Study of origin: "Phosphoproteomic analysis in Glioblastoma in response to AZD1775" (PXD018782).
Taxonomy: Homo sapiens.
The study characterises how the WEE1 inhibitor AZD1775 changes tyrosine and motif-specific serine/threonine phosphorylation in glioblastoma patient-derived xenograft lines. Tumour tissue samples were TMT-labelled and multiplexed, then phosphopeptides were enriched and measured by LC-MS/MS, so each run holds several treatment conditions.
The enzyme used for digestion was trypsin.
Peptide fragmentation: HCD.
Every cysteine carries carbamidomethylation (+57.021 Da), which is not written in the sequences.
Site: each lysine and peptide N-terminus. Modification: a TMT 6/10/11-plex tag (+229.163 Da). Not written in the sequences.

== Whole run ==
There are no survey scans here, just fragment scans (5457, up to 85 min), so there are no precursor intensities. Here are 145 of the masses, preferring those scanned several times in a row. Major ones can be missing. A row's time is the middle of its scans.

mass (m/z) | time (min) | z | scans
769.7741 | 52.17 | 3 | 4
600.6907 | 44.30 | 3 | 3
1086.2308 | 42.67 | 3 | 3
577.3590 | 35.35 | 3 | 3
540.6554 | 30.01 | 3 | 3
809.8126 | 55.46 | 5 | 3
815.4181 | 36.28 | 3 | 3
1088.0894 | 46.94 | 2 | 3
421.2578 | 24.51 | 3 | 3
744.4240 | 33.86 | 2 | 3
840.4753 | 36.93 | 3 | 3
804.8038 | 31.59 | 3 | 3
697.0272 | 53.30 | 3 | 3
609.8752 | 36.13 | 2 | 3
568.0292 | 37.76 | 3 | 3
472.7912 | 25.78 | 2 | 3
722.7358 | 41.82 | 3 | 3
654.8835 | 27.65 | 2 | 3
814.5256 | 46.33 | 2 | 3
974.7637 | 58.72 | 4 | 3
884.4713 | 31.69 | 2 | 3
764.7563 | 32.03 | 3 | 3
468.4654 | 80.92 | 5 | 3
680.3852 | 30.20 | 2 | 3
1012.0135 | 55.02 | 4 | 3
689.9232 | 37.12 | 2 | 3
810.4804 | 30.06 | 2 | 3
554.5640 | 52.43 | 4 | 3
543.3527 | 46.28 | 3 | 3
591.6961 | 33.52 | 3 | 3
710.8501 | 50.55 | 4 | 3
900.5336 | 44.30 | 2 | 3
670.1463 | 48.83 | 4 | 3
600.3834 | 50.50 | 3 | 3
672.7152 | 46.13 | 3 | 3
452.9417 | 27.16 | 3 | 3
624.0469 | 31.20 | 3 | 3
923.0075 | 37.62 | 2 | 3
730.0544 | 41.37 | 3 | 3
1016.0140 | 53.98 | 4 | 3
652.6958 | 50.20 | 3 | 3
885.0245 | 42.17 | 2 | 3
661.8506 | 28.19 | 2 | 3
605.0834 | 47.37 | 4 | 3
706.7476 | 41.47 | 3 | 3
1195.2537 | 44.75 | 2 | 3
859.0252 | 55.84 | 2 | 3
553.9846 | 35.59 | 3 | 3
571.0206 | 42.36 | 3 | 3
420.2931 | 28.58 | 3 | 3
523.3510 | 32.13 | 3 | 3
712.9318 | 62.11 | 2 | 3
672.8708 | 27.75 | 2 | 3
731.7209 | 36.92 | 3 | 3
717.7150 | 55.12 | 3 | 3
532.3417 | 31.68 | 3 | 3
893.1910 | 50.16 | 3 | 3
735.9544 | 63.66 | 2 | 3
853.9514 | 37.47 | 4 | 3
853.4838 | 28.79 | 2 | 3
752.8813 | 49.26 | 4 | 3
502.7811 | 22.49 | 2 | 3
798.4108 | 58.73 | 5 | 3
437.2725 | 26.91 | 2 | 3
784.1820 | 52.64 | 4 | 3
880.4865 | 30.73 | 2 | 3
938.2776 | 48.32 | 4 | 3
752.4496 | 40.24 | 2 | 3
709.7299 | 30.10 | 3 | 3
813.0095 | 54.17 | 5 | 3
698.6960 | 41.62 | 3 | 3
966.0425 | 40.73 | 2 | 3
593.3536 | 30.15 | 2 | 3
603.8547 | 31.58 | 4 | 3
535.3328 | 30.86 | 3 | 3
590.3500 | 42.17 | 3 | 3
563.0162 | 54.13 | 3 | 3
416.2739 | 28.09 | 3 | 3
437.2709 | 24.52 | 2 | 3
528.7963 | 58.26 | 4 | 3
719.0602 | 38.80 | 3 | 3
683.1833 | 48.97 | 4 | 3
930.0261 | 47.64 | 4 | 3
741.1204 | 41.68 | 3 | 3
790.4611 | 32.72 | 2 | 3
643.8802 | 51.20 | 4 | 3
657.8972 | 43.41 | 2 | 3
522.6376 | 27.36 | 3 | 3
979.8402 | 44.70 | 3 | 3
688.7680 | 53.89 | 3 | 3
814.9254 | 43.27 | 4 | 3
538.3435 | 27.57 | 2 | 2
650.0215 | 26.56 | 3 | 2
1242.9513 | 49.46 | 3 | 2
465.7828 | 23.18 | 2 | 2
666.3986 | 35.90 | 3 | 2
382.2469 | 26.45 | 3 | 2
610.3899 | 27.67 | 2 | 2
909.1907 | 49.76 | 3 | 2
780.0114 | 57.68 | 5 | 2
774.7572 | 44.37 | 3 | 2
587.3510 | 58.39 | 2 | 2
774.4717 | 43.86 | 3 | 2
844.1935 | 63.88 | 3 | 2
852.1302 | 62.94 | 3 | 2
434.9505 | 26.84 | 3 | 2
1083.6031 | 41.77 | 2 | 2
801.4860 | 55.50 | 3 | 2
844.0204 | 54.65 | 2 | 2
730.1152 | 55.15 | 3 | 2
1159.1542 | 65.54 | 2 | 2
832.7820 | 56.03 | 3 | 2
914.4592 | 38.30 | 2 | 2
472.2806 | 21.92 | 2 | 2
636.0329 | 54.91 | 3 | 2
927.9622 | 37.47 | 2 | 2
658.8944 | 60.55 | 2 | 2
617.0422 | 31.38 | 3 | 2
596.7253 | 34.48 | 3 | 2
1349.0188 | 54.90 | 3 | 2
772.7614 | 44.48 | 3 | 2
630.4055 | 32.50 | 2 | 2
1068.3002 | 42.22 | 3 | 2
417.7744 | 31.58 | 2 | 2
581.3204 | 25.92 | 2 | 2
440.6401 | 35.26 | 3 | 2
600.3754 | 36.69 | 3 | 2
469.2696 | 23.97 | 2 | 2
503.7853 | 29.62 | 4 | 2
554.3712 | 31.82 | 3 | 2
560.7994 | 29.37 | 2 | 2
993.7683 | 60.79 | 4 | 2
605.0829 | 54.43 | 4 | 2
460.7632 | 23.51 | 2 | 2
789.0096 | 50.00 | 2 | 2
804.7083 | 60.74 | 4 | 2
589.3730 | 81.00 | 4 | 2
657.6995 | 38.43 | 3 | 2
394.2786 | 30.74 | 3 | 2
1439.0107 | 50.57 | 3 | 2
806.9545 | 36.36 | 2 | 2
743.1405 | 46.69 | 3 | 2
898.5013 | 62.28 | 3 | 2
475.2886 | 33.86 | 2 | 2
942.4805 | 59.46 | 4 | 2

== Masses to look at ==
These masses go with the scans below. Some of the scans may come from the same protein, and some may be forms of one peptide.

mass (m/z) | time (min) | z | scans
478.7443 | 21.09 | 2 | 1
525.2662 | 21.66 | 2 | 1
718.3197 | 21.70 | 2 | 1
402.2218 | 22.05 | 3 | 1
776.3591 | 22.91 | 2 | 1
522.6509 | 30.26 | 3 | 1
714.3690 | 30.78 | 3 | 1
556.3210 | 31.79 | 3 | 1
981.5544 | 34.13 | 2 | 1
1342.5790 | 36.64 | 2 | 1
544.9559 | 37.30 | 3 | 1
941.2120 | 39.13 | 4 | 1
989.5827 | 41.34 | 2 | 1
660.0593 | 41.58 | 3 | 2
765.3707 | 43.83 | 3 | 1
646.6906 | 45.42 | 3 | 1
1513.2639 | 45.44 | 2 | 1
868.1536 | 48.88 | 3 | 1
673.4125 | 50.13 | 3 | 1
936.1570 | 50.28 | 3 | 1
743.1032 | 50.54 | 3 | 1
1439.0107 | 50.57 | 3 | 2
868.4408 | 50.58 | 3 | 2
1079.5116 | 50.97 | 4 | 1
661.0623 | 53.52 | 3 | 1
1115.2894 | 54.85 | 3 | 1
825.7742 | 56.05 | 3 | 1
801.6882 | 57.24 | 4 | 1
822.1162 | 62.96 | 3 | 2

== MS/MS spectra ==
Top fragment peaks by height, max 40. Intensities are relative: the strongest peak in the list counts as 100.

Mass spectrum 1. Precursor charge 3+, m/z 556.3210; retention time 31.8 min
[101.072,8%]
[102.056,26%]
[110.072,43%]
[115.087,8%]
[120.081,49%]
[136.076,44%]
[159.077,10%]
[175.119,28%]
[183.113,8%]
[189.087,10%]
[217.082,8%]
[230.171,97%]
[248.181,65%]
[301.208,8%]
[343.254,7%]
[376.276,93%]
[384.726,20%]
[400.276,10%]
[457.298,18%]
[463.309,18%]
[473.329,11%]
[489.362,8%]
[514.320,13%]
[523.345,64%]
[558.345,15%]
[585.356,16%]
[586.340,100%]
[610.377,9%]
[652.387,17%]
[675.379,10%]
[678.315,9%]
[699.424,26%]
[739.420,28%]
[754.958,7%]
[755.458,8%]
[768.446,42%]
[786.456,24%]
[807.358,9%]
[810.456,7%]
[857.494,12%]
Assigned peaks:
376.28,y1 +K
523.35,y2 +F
652.39,y3 +E
739.42,y4 +S
810.46,y5 +A
400.28,b2 +GL
457.30,b3 +G
586.34,b4 +E
699.42,b5 +I
786.46,b6 +S
857.49,b7 +A
768.45,b6-H2O
558.35,a4
159.08,internal SA
189.09,internal SE-CO
217.08,internal SE
102.06,imm. E
120.08,imm. F
230.17,intact tag
Top candidate: GLGEISAASEFK, 0.99

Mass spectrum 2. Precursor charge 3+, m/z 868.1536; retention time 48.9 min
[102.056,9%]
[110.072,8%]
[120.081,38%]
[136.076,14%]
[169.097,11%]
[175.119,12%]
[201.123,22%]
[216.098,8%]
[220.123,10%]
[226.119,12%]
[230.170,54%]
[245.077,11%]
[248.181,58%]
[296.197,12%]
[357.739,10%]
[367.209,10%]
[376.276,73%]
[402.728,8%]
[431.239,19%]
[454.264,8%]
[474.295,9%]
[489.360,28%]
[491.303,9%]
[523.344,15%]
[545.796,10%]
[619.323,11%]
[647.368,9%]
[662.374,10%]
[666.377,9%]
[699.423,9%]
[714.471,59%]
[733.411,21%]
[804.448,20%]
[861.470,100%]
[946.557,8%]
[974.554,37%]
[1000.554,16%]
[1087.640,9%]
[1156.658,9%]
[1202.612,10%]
Assigned peaks:
376.28,y1 +K
489.36,y2 +L
714.47,y4 +PQ
357.74,y4++
1202.61,y8
474.30,b2 +MI
662.37,b4 +TS
733.41,b5 +A
804.45,b6 +A
861.47,b7 +G
974.55,b8 +I
1087.64,b9 +I
1156.66,b10-H2O
946.56,a8
201.12,internal IS
226.12,internal PQ
245.08,internal DE
102.06,imm. E
230.17,intact tag
Top candidate: MITSAAGIISLLDEDEPQLK, 0.99

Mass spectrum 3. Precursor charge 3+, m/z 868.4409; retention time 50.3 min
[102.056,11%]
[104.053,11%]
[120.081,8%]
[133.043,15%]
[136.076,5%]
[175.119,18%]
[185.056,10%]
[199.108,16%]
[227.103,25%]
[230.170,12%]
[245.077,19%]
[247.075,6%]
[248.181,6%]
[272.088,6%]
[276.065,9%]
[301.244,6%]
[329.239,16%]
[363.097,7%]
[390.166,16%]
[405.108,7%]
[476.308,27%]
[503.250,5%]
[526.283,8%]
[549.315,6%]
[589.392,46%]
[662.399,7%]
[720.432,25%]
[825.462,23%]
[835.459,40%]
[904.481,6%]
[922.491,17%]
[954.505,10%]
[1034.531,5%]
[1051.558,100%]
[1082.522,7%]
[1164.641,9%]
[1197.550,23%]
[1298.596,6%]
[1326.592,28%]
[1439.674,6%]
Assigned peaks:
175.12,y1 +R
549.32,y4 +NFI
662.40,y5 +L
825.46,y6 +Y
954.51,y7 +E
1051.56,y8 +P
526.28,y8++
1164.64,y9 +I
329.24,b1 +V
476.31,b2 +F
589.39,b3 +I
720.43,b4 +M
835.46,b5 +D
922.49,b6 +S
1082.52,b7 +C
1197.55,b8 +D
1326.59,b9 +E
1439.67,b10 +L
1034.53,y8-NH3
904.48,b6-H2O
301.24,a1
1298.60,a9
199.11,internal PE-CO
227.10,internal PE
245.08,internal DE
247.08,internal MD
276.07,internal CD
363.10,internal DSC
390.17,internal PEY
405.11,internal CDE
503.25,internal IPEY
102.06,imm. E
104.05,imm. M
120.08,imm. F
133.04,imm. C(cam)
136.08,imm. Y
230.17,intact tag
Top candidate: VFIMDSCDELIPEYLNFIR, 0.99

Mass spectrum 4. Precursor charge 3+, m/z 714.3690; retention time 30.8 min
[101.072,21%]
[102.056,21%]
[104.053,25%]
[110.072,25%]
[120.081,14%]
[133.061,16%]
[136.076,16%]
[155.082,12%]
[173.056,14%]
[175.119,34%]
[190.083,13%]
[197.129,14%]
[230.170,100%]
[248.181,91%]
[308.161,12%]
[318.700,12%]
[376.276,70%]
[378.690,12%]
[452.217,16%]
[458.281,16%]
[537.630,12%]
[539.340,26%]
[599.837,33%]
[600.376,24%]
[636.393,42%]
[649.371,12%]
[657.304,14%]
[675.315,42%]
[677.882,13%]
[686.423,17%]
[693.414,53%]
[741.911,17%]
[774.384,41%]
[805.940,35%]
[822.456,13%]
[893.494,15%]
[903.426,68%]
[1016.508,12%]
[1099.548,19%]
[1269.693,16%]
Assigned peaks:
376.28,y1 +K
539.34,y2 +Y
636.39,y3 +P
318.70,y3++
693.41,y4 +G
822.46,y5 +E
893.49,y6 +A
675.32,b4
774.38,b5 +V
903.43,b6 +E
1016.51,b7 +L
657.30,b4-H2O
1099.55,b8-H2O
155.08,internal GP
102.06,imm. E
104.05,imm. M
136.08,imm. Y
230.17,intact tag
Top candidate: DENSVELTMAEGPYK, 0.99

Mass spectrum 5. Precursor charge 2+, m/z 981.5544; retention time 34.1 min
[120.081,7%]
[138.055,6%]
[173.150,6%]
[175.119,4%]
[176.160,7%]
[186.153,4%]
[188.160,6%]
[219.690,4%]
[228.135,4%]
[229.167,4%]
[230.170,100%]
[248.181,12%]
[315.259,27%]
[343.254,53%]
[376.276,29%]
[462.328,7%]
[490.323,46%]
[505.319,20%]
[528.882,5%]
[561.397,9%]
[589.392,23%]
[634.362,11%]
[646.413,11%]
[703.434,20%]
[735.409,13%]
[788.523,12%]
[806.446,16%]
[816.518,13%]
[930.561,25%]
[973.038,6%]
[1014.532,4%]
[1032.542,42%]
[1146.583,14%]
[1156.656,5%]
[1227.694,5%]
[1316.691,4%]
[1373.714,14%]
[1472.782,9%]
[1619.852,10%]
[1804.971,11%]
Assigned peaks:
376.28,y1 +K
505.32,y2 +E
634.36,y3 +E
735.41,y4 +T
806.45,y5 +A
1032.54,y7 +PE
1146.58,y8 +N
1316.69,y10 +GL
1373.71,y11 +G
1472.78,y12 +V
1619.85,y13 +F
343.25,b1 +I
490.32,b2 +F
589.39,b3 +V
646.41,b4 +G
703.43,b5 +G
816.52,b6 +L
930.56,b7 +N
1156.66,b9 +PE
1227.69,b10 +A
1014.53,y7-H2O
315.26,a1
462.33,a2
561.40,a3
788.52,a6
973.04,parent-NH3++
228.14,internal LN
120.08,imm. F
230.17,intact tag
Top candidate: IFVGGLNPEATEEK, 0.99

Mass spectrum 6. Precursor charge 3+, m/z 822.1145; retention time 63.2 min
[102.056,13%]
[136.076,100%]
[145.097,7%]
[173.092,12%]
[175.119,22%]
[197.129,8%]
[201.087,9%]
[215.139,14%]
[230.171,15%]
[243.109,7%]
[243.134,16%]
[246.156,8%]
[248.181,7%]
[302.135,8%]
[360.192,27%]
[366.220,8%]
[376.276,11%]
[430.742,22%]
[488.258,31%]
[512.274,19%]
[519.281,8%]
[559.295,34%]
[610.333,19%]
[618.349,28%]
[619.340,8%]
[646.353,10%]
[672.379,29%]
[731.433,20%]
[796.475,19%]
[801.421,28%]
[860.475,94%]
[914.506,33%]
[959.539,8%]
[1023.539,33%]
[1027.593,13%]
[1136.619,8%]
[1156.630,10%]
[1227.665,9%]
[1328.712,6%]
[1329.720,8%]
Assigned peaks:
175.12,y1 +R
246.16,y2 +A
488.26,y5 +GNA
559.30,y6 +A
672.38,y7 +L
801.42,y8 +E
914.51,y9 +L
1027.59,y10 +I
1156.63,y11 +E
1227.67,y12 +A
1328.71,y13 +T
519.28,b3 +M[+15.9949]AA
618.35,b4 +V
731.43,b5 +L
860.48,b6 +E
1023.54,b7 +Y
1136.62,b8 +L
796.48,b6-CH4SO
959.54,b7-CH4SO
145.10,internal TA-CO
173.09,internal TA
197.13,internal LT-H2O
201.09,internal AE
215.14,internal LT
243.11,internal AGN
243.13,internal LE
302.14,internal TAE
102.06,imm. E
136.08,imm. Y
230.17,intact tag
1329.72,y13 13C
Top candidate: M[+15.9949]AAVLEYLTAEILELAGNAAR, 0.99

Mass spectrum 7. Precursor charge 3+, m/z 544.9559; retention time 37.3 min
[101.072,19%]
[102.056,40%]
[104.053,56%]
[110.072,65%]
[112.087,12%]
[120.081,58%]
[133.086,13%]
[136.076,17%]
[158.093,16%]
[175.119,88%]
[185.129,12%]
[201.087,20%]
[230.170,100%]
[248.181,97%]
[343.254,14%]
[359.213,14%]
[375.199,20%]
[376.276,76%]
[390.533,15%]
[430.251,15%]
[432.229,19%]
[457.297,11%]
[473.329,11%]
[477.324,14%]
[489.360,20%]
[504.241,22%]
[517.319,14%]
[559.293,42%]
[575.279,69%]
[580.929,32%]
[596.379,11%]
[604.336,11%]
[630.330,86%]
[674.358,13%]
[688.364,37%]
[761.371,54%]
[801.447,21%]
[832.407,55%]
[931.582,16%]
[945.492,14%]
Assigned peaks:
175.12,y1 +R
375.20,y3 +AE
504.24,y4 +E
575.28,y5 +A
688.36,y6 +L
801.45,y7 +L
359.21,b1 +E
430.25,b2 +A
559.29,b3 +E
630.33,b4 +A
761.37,b5 +M
832.41,b6 +A
945.49,b7 +L
158.09,y1-NH3
185.13,internal AL
201.09,internal AE
102.06,imm. E
104.05,imm. M
112.09,imm. R-NH3
230.17,intact tag
Top candidate: EAEAMALLAEAER, 0.99

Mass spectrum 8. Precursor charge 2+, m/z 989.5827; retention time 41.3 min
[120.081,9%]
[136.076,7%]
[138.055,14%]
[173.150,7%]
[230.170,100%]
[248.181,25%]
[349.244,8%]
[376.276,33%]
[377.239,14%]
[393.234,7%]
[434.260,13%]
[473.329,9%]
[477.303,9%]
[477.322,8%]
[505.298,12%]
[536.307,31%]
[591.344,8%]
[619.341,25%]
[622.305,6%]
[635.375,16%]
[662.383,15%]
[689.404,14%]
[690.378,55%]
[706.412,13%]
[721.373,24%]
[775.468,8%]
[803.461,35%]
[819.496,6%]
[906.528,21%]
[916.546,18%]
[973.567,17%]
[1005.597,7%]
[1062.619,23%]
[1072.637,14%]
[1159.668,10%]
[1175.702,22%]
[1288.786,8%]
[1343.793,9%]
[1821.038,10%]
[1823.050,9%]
Assigned peaks:
376.28,y1 +K
536.31,y2 +C
635.38,y3 +V
706.41,y4 +A
819.50,y5 +L
906.53,y6 +S
1005.60,y7 +V
1062.62,y8 +G
1175.70,y9 +L
1288.79,y10 +I
377.24,b1 +F
434.26,b2 +G
505.30,b3 +A
619.34,b4 +N
690.38,b5 +A
803.46,b6 +I
916.55,b7 +L
973.57,b8 +G
1072.64,b9 +V
1159.67,b10 +S
1343.79,b12 +LA
349.24,a1
477.30,a3
591.34,a4
662.38,a5
775.47,a6
120.08,imm. F
230.17,intact tag
Top candidate: FGANAILGVSLAVCK, 0.99

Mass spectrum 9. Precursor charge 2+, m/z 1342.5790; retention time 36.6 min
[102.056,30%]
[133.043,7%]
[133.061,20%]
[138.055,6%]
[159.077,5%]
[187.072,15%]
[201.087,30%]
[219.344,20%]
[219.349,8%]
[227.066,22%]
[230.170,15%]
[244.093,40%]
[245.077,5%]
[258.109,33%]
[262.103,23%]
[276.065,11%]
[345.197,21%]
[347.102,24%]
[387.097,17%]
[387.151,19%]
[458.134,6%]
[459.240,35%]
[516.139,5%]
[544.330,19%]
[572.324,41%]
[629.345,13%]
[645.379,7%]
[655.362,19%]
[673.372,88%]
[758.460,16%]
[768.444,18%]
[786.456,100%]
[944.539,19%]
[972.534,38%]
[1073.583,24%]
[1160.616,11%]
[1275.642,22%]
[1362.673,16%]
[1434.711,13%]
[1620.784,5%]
Assigned peaks:
133.06,y1 +N
262.10,y2 +E
345.20,b1 +D
459.24,b2 +N
572.32,b3 +L
673.37,b4 +T
786.46,b5 +L
972.53,b6 +W
1073.58,b7 +T
1160.62,b8 +S
1275.64,b9 +D
1362.67,b10 +S
244.09,y2-H2O
245.08,y2-NH3
655.36,b4-H2O
768.44,b5-H2O
544.33,a3
645.38,a4
758.46,a5
944.54,a6
159.08,internal SA
187.07,internal GE
201.09,internal AE
258.11,internal AGE
276.07,internal CD
347.10,internal CDA
387.15,internal AGEE
102.06,imm. E
133.04,imm. C(cam)
230.17,intact tag
Top candidate: DNLTLWTSDSAGEECDAAEGAEN, 0.99

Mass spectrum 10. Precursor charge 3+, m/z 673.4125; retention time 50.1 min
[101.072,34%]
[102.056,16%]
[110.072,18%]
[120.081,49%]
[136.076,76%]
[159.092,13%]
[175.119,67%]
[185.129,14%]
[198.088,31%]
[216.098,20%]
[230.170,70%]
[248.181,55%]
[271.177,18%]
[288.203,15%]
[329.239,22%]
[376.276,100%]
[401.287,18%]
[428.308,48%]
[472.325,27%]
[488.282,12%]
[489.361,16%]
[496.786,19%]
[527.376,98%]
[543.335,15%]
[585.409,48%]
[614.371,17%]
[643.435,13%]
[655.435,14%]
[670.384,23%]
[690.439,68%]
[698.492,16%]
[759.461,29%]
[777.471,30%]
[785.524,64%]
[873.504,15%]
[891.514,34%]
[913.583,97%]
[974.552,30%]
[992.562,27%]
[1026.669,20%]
Assigned peaks:
175.12,y1 +R
288.20,y2 +I
401.29,y3 +I
472.33,y4 +A
585.41,y5 +I
698.49,y6 +I
785.52,y7 +S
913.58,y8 +Q
1026.67,y9 +I
329.24,b1 +V
428.31,b2 +V
527.38,b3 +V
690.44,b4 +Y
777.47,b5 +S
891.51,b6 +N
992.56,b7 +T
271.18,y2-NH3
759.46,b5-H2O
873.50,b6-H2O
974.55,b7-H2O
185.13,internal IA
198.09,internal NT-H2O
216.10,internal NT
101.07,imm. Q
136.08,imm. Y
230.17,intact tag
Top candidate: VVVYSNTIQSIIAIIR, 0.99

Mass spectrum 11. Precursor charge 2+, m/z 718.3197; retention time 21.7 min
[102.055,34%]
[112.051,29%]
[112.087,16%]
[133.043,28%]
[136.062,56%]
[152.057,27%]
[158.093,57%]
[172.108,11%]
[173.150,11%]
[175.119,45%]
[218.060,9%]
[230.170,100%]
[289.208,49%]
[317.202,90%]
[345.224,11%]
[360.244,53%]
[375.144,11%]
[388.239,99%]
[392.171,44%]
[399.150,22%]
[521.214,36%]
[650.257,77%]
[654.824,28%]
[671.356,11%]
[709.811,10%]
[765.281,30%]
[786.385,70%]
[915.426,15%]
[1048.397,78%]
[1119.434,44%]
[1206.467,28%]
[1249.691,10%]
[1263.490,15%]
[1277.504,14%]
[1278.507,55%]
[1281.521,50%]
Assigned peaks:
175.12,y1 +R
392.17,y3 +CG
521.21,y4 +E
650.26,y5 +E
765.28,y6 +D
1048.40,y9 +PGE
1119.43,y10 +A
317.20,b1 +S
388.24,b2 +A
671.36,b5 +PGE
786.39,b6 +D
915.43,b7 +E
158.09,y1-NH3
375.14,y3-NH3
289.21,a1
360.24,a2
709.81,parent-NH3++
218.06,internal CG
399.15,internal PGED
102.06,imm. E
112.09,imm. R-NH3
133.04,imm. C(cam)
230.17,intact tag
Top candidate: SAPGEDEECGR, 0.99

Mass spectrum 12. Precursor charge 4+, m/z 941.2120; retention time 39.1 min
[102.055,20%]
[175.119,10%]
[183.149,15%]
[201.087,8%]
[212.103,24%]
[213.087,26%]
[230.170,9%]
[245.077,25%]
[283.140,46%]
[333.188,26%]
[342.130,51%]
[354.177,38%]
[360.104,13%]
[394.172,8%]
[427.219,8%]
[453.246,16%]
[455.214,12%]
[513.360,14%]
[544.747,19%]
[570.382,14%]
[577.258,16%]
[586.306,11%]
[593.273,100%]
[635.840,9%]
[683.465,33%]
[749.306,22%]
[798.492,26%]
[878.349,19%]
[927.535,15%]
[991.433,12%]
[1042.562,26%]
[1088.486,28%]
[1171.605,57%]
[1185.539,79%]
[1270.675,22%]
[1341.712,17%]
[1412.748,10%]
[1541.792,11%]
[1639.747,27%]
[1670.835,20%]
Assigned peaks:
175.12,y1 +R
333.19,y3 +AS
577.26,y5 +ED
749.31,y7 +GD
878.35,y8 +E
991.43,y9 +L
1088.49,y10 +P
544.75,y10++
1185.54,y11 +P
593.27,y11++
1639.75,y15
513.36,b3 +LGL
570.38,b4 +G
683.47,b5 +I
798.49,b6 +D
927.54,b7 +E
1042.56,b8 +D
1171.61,b9 +E
1270.68,b10 +V
1341.71,b11 +A
1412.75,b12 +A
1541.79,b13 +E
1670.84,b14 +E
201.09,internal AE
212.10,internal PN
213.09,internal PD
245.08,internal DE
283.14,internal PNA
342.13,internal PDE
354.18,internal PNAA
360.10,internal DED
453.25,internal PNAAV
455.21,internal PDEI
102.06,imm. E
230.17,intact tag
Top candidate: LGLGIDEDEVAAEEPNAAVPDEIPPLEGDEDASR, 0.99

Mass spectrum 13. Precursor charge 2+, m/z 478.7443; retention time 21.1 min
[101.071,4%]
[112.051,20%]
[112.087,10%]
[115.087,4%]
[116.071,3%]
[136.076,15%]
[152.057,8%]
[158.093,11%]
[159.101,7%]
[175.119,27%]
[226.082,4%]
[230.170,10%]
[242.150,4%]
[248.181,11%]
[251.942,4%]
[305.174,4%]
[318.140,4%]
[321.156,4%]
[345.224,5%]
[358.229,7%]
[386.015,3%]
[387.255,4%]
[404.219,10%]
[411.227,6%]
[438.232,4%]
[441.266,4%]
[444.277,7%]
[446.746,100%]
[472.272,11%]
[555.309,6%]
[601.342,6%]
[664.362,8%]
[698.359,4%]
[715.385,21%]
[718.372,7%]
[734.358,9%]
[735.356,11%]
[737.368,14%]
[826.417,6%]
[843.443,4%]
Assigned peaks: none
Top candidate: none found

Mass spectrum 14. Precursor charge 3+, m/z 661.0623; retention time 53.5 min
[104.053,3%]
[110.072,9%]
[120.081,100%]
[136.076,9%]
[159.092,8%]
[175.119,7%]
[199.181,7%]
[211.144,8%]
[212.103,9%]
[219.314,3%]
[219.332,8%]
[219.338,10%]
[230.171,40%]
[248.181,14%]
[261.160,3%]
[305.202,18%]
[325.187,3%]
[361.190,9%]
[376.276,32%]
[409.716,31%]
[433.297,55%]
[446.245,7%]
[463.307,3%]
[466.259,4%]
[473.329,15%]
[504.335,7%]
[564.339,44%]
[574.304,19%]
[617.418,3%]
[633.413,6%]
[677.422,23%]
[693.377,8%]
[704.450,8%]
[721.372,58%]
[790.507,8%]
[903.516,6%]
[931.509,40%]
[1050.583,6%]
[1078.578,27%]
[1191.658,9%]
Assigned peaks:
376.28,y1 +K
433.30,y2 +G
564.34,y3 +M
677.42,y4 +I
790.51,y5 +I
446.25,b2 +TD
574.30,b3 +Q
721.37,b4 +F
931.51,b6 +PL
1078.58,b7 +F
1191.66,b8 +L
693.38,a4
903.52,a6
1050.58,a7
211.14,internal PL
261.16,internal LF
104.05,imm. M
120.08,imm. F
230.17,intact tag
Top candidate: TDQFPLFLIIMGK, 0.99

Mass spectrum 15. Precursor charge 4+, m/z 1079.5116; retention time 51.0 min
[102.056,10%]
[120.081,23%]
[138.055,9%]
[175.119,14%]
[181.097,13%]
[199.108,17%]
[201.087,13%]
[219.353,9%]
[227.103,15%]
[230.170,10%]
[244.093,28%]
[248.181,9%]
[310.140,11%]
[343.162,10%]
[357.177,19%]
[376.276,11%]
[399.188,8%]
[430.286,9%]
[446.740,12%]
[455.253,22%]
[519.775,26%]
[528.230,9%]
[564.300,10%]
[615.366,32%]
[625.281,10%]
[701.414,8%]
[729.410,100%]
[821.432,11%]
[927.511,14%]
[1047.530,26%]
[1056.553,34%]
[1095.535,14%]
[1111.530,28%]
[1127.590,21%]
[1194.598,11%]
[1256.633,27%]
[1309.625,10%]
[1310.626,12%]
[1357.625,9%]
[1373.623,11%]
Assigned peaks:
175.12,y1 +R
625.28,y5
1111.53,y9
1373.62,y11 +DF
430.29,b2 +SL
615.37,b4 +GQ
729.41,b5 +N
927.51,b7 +PT
1056.55,b8 +E
1127.59,b9 +A
1256.63,b10 +E
821.43,y7-CH4SO
1047.53,y9-CH4SO
1194.60,y10-CH4SO
1309.63,y11-CH4SO
701.41,a5
181.10,internal PT-H2O
199.11,internal PT
201.09,internal EA
227.10,internal PE
244.09,internal QD
343.16,internal NEV
357.18,internal LQD
399.19,internal PTEA
528.23,internal PTEAE
102.06,imm. E
120.08,imm. F
230.17,intact tag
1310.63,y11-CH4SO 13C
Top candidate: SLGQNPTEAELQDMINEVDADGNGTIDFPEFLTM[+15.9949]MAR, 0.45; alternatively SLGQNPTEAELQDMINEVDADGNGTIDFPEFLTMM[+15.9949]AR, 0.40
These differ only in where the modification sits.

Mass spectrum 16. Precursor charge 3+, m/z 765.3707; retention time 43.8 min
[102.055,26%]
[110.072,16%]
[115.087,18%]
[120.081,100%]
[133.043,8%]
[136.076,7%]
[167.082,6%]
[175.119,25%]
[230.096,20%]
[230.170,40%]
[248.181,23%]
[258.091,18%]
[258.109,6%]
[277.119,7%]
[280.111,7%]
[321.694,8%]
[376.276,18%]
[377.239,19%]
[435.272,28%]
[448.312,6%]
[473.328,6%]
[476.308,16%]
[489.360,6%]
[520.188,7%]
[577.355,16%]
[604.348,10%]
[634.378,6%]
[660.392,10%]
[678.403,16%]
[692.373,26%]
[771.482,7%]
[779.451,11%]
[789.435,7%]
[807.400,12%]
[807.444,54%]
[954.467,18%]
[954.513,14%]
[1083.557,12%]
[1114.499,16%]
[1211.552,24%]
Assigned peaks:
175.12,y1 +R
435.27,y3 +FI
692.37,y6 +AAD
807.40,y7 +D
954.47,y8 +F
1114.50,y9 +C
1211.55,y10 +P
377.24,b1 +F
476.31,b2 +V
577.36,b3 +T
678.40,b4 +T
807.44,b5 +E
954.51,b6 +F
1083.56,b7 +E
660.39,b4-H2O
789.44,b5-H2O
448.31,a2
779.45,a5
230.10,internal PC-CO
258.09,internal PC
258.11,internal DAA
277.12,internal EF
520.19,internal PCFD
102.06,imm. E
120.08,imm. F
133.04,imm. C(cam)
230.17,intact tag
Top candidate: FVTTEFEPCFDAADFIR, 0.99

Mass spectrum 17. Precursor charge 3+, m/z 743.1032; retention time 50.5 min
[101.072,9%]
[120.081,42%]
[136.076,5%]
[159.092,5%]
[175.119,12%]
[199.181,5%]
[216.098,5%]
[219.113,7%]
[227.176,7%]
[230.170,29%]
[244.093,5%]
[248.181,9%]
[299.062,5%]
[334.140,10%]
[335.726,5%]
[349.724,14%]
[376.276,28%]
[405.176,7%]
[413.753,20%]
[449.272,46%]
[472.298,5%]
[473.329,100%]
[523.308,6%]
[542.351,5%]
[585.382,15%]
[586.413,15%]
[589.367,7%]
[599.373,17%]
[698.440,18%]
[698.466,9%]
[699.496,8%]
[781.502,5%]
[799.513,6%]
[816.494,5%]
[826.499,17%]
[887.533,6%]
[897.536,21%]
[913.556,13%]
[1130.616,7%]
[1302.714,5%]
Assigned peaks:
175.12,y1 +R
589.37,y5
816.49,y7 +NI
887.53,y8 +A
1130.62,y10 +NE
472.30,b2 +LE
585.38,b3 +I
698.47,b4 +L
799.51,b5 +T
913.56,b6 +N
781.50,b5-H2O
230.17,intact tag
Top candidate: LEILTNLANEANISTLLR, 0.99

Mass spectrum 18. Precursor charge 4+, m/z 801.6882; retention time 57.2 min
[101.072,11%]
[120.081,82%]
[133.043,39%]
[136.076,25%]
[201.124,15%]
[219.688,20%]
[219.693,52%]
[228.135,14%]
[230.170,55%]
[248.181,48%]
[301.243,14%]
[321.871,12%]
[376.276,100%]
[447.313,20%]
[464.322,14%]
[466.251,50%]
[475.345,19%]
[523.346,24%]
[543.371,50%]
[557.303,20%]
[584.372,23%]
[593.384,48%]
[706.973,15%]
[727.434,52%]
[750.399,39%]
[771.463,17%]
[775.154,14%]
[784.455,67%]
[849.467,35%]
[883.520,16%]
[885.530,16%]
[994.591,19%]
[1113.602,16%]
Assigned peaks:
376.28,y1 +K
523.35,y2 +F
727.43,y4 +GF
784.46,y5 +G
883.52,y6 +V
543.37,b3 +ISI
771.46,b5 +PM
1113.60,b8-H2O
201.12,internal SI
120.08,imm. F
133.04,imm. C(cam)
230.17,intact tag
Top candidate: ISIPMCLSLGLVGLSFCGADVGGFFK, 0.90

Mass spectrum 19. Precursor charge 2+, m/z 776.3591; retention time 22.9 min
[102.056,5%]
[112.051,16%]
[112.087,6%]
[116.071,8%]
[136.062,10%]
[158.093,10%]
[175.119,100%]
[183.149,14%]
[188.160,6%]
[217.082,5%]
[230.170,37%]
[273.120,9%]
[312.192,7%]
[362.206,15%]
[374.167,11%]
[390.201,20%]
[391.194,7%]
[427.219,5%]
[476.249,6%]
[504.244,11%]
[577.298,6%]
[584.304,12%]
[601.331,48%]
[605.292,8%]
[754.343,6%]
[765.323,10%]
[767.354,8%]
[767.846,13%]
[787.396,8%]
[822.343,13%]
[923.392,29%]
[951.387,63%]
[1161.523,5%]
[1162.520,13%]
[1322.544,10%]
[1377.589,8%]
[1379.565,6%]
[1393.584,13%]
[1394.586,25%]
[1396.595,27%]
Assigned peaks:
175.12,y1 +R
391.19,y3 +TD
601.33,y5 +PI
787.40,y7 +GE
1162.52,y10 +NTC
390.20,b1 +C
504.24,b2 +N
605.29,b3 +T
765.32,b4 +C
822.34,b5 +G
951.39,b6 +E
1161.52,b8 +PI
1377.59,b10 +TD
158.09,y1-NH3
273.12,y2-NH3
374.17,y3-NH3
584.30,y5-NH3
362.21,a1
476.25,a2
577.30,a3
923.39,a6
767.35,parent-H2O++
767.85,parent-NH3++
217.08,internal TD
312.19,internal PIT
427.22,internal PITD
102.06,imm. E
112.09,imm. R-NH3
230.17,intact tag
Top candidate: CNTCGEPITDR, 0.99

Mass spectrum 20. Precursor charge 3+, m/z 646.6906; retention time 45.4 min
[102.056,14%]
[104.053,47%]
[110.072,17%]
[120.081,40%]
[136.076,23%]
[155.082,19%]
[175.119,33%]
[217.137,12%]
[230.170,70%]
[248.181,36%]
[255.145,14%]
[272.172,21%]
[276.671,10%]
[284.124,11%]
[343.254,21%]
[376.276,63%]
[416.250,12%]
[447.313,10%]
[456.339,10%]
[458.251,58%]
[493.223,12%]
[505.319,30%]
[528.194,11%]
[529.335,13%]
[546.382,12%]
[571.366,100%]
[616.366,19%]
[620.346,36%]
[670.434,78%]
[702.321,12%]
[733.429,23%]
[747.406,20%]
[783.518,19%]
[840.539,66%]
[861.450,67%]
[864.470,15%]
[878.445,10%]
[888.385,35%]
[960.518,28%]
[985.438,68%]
Assigned peaks:
175.12,y1 +R
272.17,y2 +P
458.25,y3 +W
702.32,y5 +ED
888.39,y7 +GE
985.44,y8 +P
493.22,y8++
343.25,b1 +I
456.34,b2 +L
571.37,b3 +D
670.43,b4 +V
783.52,b5 +I
840.54,b6 +G
255.15,y2-NH3
155.08,internal PG
284.12,internal PGE
528.19,internal PGEED
102.06,imm. E
230.17,intact tag
Top candidate: ILDVIGLPGEEDWPR, 0.99

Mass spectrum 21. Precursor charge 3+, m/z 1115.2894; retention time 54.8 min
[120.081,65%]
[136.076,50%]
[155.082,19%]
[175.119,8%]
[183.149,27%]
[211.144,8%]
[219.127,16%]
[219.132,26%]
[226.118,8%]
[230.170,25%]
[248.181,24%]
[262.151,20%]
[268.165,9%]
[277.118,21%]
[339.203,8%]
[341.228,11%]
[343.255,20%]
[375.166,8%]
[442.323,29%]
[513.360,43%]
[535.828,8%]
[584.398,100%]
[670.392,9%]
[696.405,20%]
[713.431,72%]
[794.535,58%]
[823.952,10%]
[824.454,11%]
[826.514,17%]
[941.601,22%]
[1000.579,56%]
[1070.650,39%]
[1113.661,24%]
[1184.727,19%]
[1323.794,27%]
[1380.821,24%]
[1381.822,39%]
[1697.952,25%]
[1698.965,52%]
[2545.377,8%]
Assigned peaks:
175.12,y1 +R
262.15,y2 +S
713.43,y6
826.51,y7 +L
1000.58,y9 +SS
1113.66,y10 +I
1323.79,y12 +PI
1380.82,y13 +G
1697.95,y16 +PGY
343.26,b1 +L
442.32,b2 +V
513.36,b3 +A
584.40,b4 +A
794.54,b6 +PL
941.60,b7 +F
1070.65,b8 +E
696.41,y6-NH3
155.08,internal PG
183.15,internal PL-CO
211.14,internal PL
226.12,internal PQ
268.17,internal GPI
277.12,internal FE
339.20,internal LPQ
375.17,internal PGYG
120.08,imm. F
136.08,imm. Y
230.17,intact tag
1381.82,y13 13C
Top candidate: LVAAPLFELYDNAPGYGPIISSLPQLLSR, 0.99

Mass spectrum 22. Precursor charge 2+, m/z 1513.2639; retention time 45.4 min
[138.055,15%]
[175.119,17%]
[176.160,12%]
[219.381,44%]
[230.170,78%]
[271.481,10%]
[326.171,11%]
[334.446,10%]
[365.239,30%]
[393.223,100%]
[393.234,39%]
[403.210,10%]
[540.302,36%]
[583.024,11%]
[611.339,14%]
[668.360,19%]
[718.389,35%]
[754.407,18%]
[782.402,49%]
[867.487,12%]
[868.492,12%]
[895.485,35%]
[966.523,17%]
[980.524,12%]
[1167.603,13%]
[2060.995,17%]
Assigned peaks:
175.12,y1 +R
393.22,y3 +FA
718.39,y6 +PLD
980.52,y8 +VY
393.23,b1 +Y
540.30,b2 +F
611.34,b3 +A
668.36,b4 +G
782.40,b5 +N
895.49,b6 +L
966.52,b7 +A
1167.60,b10 +SGG
365.24,a1
754.41,a5
867.49,a6
326.17,internal PLD
230.17,intact tag
868.49,a6 13C
Top candidate: YFAGNLASGGAAGATSLCFVYPLDFAR, 0.90

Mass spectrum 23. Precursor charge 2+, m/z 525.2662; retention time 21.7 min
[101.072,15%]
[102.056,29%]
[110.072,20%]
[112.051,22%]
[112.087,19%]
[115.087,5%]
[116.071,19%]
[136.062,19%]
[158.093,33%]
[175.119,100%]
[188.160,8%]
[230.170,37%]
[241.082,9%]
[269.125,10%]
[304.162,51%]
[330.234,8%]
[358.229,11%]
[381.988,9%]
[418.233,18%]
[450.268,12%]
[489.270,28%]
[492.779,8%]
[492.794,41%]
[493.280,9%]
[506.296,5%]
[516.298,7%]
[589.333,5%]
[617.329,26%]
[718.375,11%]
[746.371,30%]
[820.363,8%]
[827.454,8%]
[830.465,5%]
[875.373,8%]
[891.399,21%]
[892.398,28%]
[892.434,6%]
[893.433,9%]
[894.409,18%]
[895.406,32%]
Assigned peaks:
175.12,y1 +R
304.16,y2 +E
418.23,b2 +GM
489.27,b3 +A
617.33,b4 +Q
746.37,b5 +E
158.09,y1-NH3
589.33,a4
718.38,a5
101.07,imm. Q
102.06,imm. E
112.09,imm. R-NH3
230.17,intact tag
Top candidate: GMAQEER, 0.98

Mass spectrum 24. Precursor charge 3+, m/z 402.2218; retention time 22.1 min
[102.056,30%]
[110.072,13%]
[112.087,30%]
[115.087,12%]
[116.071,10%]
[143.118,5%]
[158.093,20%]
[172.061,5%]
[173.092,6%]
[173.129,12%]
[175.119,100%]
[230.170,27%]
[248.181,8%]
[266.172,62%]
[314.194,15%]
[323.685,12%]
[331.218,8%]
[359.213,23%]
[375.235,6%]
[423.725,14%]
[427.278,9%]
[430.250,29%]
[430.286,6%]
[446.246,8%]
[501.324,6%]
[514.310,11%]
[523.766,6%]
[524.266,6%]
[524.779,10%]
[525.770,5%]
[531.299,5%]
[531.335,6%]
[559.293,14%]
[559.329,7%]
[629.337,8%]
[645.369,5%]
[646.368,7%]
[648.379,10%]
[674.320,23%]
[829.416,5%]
Assigned peaks:
175.12,y1 +R
331.22,y2 +R
531.34,y4 +SL
266.17,y4++
646.37,y5 +D
323.69,y5++
423.73,y7++ +AE
359.21,b1 +E
430.25,b2 +A
559.29,b3 +E
674.32,b4 +D
158.09,y1-NH3
314.19,y2-NH3
427.28,y3-NH3
514.31,y4-NH3
629.34,y5-NH3
829.42,y7-NH3
531.30,a3
102.06,imm. E
112.09,imm. R-NH3
230.17,intact tag
Top candidate: EAEDSLRR, 0.99

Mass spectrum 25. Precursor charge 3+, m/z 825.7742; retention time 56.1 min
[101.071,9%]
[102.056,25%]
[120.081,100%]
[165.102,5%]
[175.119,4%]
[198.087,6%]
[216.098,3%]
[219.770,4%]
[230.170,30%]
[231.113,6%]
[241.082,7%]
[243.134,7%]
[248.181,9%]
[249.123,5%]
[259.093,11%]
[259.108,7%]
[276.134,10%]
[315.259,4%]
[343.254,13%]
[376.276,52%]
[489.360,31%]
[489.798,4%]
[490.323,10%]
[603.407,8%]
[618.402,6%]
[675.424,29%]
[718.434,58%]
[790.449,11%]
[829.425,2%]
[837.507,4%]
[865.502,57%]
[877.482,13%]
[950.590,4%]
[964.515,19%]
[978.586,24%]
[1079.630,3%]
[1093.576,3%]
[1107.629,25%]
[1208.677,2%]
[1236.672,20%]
Assigned peaks:
376.28,y1 +K
489.36,y2 +I
618.40,y3 +E
675.42,y4 +G
790.45,y5 +D
877.48,y6 +S
964.52,y7 +S
343.25,b1 +L
490.32,b2 +F
603.41,b3 +L
718.43,b4 +D
865.50,b5 +F
978.59,b6 +L
1107.63,b7 +E
1236.67,b8 +E
315.26,a1
837.51,a5
950.59,a6
1079.63,a7
1208.68,a8
198.09,internal QS-H2O
216.10,internal QS
241.08,internal EE-H2O
243.13,internal LE
259.09,internal EE
276.13,internal FQ
101.07,imm. Q
102.06,imm. E
120.08,imm. F
230.17,intact tag
Top candidate: LFLDFLEEFQSSDGEIK, 0.99

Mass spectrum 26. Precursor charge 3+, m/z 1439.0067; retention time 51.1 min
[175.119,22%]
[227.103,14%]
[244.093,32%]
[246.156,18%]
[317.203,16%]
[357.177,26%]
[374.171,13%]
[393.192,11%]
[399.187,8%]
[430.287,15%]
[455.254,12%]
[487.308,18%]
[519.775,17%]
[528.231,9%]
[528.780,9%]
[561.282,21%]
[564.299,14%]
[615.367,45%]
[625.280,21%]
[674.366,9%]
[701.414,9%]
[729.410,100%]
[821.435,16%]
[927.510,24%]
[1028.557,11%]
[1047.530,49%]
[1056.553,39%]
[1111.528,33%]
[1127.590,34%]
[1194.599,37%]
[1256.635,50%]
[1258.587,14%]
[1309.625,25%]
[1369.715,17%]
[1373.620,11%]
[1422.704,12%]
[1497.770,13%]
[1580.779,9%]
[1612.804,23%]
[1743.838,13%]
Assigned peaks:
175.12,y1 +R
246.16,y2 +A
393.19,y3 +M[+15.9949]
625.28,y5 +TM
1111.53,y9
1258.59,y10 +F
1373.62,y11 +D
317.20,b1 +S
430.29,b2 +L
487.31,b3 +G
615.37,b4 +Q
729.41,b5 +N
927.51,b7 +PT
1056.55,b8 +E
1127.59,b9 +A
1256.64,b10 +E
1369.72,b11 +L
1497.77,b12 +Q
1612.80,b13 +D
1743.84,b14 +M
561.28,y5-CH4SO
674.37,y6-CH4SO
821.44,y7-CH4SO
1047.53,y9-CH4SO
1194.60,y10-CH4SO
1309.63,y11-CH4SO
1422.70,y12-CH4SO
1580.78,y14-CH4SO
701.41,a5
1028.56,a8
227.10,internal PE
244.09,internal QD
357.18,internal LQD
374.17,internal FPE
399.19,internal PTEA
528.23,internal PTEAE
Top candidate: SLGQNPTEAELQDMINEVDADGNGTIDFPEFLTMM[+15.9949]AR, 0.90; alternatively SLGQNPTEAELQDMINEVDADGNGTIDFPEFLTM[+15.9949]MAR, 0.05
These differ only in where the modification sits.

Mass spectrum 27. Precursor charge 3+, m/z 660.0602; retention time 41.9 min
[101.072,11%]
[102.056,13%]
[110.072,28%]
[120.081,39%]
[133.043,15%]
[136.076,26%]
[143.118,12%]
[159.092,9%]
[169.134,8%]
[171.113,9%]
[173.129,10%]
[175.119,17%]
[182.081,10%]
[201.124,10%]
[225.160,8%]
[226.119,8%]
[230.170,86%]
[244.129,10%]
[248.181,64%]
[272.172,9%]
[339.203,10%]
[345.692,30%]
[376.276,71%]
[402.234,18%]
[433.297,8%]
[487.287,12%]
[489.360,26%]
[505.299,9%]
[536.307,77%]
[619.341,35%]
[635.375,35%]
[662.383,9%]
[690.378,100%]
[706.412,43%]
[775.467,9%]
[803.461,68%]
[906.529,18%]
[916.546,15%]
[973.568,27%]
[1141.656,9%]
Same neutral mass as scan 8, at another charge. Recurring here: that scan's b6, b7, b8, y1, y2, y3, y4 and y6.
Assigned peaks:
376.28,y1 +K
536.31,y2 +C
635.38,y3 +V
706.41,y4 +A
906.53,y6 +SL
505.30,b3 +FGA
619.34,b4 +N
690.38,b5 +A
803.46,b6 +I
916.55,b7 +L
973.57,b8 +G
487.29,b3-H2O
1141.66,b10-H2O
662.38,a5
775.47,a6
143.12,internal LG-CO
171.11,internal LG
173.13,internal SL-CO
201.12,internal SL
226.12,internal GVS-H2O
244.13,internal GVS
120.08,imm. F
133.04,imm. C(cam)
230.17,intact tag
Top candidate: FGANAILGVSLAVCK, 0.99

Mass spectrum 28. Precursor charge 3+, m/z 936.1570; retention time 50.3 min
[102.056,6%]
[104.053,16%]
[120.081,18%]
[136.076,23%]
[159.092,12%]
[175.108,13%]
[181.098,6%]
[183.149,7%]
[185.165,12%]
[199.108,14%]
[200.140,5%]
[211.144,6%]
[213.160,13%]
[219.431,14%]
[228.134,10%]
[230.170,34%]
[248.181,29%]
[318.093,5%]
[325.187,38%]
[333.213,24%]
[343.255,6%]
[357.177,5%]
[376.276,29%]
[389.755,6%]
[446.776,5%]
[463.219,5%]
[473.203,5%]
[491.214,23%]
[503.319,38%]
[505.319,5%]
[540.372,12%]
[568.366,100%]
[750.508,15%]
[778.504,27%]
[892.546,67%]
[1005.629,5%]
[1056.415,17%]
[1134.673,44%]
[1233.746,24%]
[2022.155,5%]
Assigned peaks:
175.11,y2 +VG
343.26,b1 +L
568.37,b4 +GPA
778.50,b6 +PL
892.55,b7 +N
1005.63,b8 +L
1134.67,b9 +E
1233.75,b10 +V
540.37,a4
750.51,a6
181.10,internal PT-H2O
183.15,internal PL-CO
185.17,internal VI-CO
199.11,internal PT
200.14,internal LN-CO
211.14,internal PL
213.16,internal VI
228.13,internal LN
318.09,internal SDD
325.19,internal PLN
357.18,internal NLE
491.21,internal PTYE
102.06,imm. E
104.05,imm. M
120.08,imm. F
136.08,imm. Y
230.17,intact tag
Top candidate: LGPAPLNLEVPTYEFTSDDMVIVG, 0.90

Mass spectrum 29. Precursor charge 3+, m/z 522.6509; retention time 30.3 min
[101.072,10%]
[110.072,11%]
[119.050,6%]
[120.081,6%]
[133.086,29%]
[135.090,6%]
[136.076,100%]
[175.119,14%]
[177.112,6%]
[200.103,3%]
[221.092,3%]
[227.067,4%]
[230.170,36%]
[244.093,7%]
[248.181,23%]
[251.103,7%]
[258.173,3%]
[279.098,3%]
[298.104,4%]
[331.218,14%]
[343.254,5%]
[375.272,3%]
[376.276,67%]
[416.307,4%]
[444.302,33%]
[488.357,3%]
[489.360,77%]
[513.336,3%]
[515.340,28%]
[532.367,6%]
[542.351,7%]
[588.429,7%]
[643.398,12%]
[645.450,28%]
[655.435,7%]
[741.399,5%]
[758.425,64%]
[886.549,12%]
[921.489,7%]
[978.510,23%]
Assigned peaks:
376.28,y1 +K
489.36,y2 +L
588.43,y3 +V
645.45,y4 +G
331.22,b1 +T
444.30,b2 +I
515.34,b3 +A
643.40,b4 +Q
758.43,b5 +D
921.49,b6 +Y
978.51,b7 +G
741.40,b5-NH3
416.31,a2
200.10,internal AQ
221.09,internal YG
244.09,internal QD
251.10,internal DY-CO
279.10,internal DY
101.07,imm. Q
136.08,imm. Y
230.17,intact tag
Top candidate: TIAQDYGVLK, 0.99

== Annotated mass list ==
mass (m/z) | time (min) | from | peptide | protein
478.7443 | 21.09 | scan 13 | not assigned | -
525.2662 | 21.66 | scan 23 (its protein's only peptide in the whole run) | GMAQEER | DDX39A (rests on one peptide)
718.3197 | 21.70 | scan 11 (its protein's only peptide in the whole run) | SAPGEDEECGR | SORT1 (rests on one peptide)
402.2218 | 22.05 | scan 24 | EAEDSLRR | NARS1
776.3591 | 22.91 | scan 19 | CNTCGEPITDR | ZYX
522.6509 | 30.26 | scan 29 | TIAQDYGVLK | PRDX1
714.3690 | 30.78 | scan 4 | DENSVELTMAEGPYK | GANAB
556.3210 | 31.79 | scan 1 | GLGEISAASEFK | NCAM1
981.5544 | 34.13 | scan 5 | IFVGGLNPEATEEK | a variant or close relative of HNRNPAB
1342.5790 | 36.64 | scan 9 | DNLTLWTSDSAGEECDAAEGAEN | YWHAQ
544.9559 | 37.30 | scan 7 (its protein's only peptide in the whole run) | EAEAMALLAEAER | NAPA (rests on one peptide)
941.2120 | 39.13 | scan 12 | LGLGIDEDEVAAEEPNAAVPDEIPPLEGDEDASR | HSP90AB1
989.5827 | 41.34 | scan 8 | FGANAILGVSLAVCK | ENO1 (or a close relative)
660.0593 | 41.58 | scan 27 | FGANAILGVSLAVCK | ENO1 (or a close relative)
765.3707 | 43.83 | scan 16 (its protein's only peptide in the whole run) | FVTTEFEPCFDAADFIR | GATM (rests on one peptide)
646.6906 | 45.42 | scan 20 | ILDVIGLPGEEDWPR | CDK6
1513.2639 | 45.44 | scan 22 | YFAGNLASGGAAGATSLCFVYPLDFAR | SLC25A5 (or a close relative)
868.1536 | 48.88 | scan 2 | MITSAAGIISLLDEDEPQLK | PSMD1
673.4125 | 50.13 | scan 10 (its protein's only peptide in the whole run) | VVVYSNTIQSIIAIIR | GNAI3 (rests on one peptide)
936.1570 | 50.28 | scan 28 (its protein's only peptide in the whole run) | LGPAPLNLEVPTYEFTSDDMVIVG | UQCRFS1 (rests on one peptide)
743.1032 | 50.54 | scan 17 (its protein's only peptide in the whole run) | LEILTNLANEANISTLLR | AP3B1 (rests on one peptide)
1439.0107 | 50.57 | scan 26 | SLGQNPTEAELQDMINEVDADGNGTIDFPEFLTMM[+15.9949]AR (site uncertain) | CALM1
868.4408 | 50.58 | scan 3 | VFIMDSCDELIPEYLNFIR | HSP90AB1
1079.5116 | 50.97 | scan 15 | SLGQNPTEAELQDMINEVDADGNGTIDFPEFLTM[+15.9949]MAR (site uncertain) | CALM1
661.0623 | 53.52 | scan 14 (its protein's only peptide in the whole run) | TDQFPLFLIIMGK | FAF1 (rests on one peptide)
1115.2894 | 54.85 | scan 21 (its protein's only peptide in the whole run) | LVAAPLFELYDNAPGYGPIISSLPQLLSR | NUDT21 (rests on one peptide)
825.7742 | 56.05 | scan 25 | LFLDFLEEFQSSDGEIK | MCM6
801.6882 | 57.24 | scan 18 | ISIPMCLSLGLVGLSFCGADVGGFFK | GANAB
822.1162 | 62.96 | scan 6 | M[+15.9949]AAVLEYLTAEILELAGNAAR | H2AC18 (or a close relative)

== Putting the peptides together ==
- Scans 3 and 12: 2 peptides of Heat shock protein HSP 90-beta (HSP90AB1, P08238). These scans cover residues 360-378 and 686-719 of its 724 residues.
- Scans 4 and 18: 2 peptides of Neutral alpha-glucosidase AB (GANAB, Q14697). These scans cover residues 134-148 and 628-653 of its 944 residues.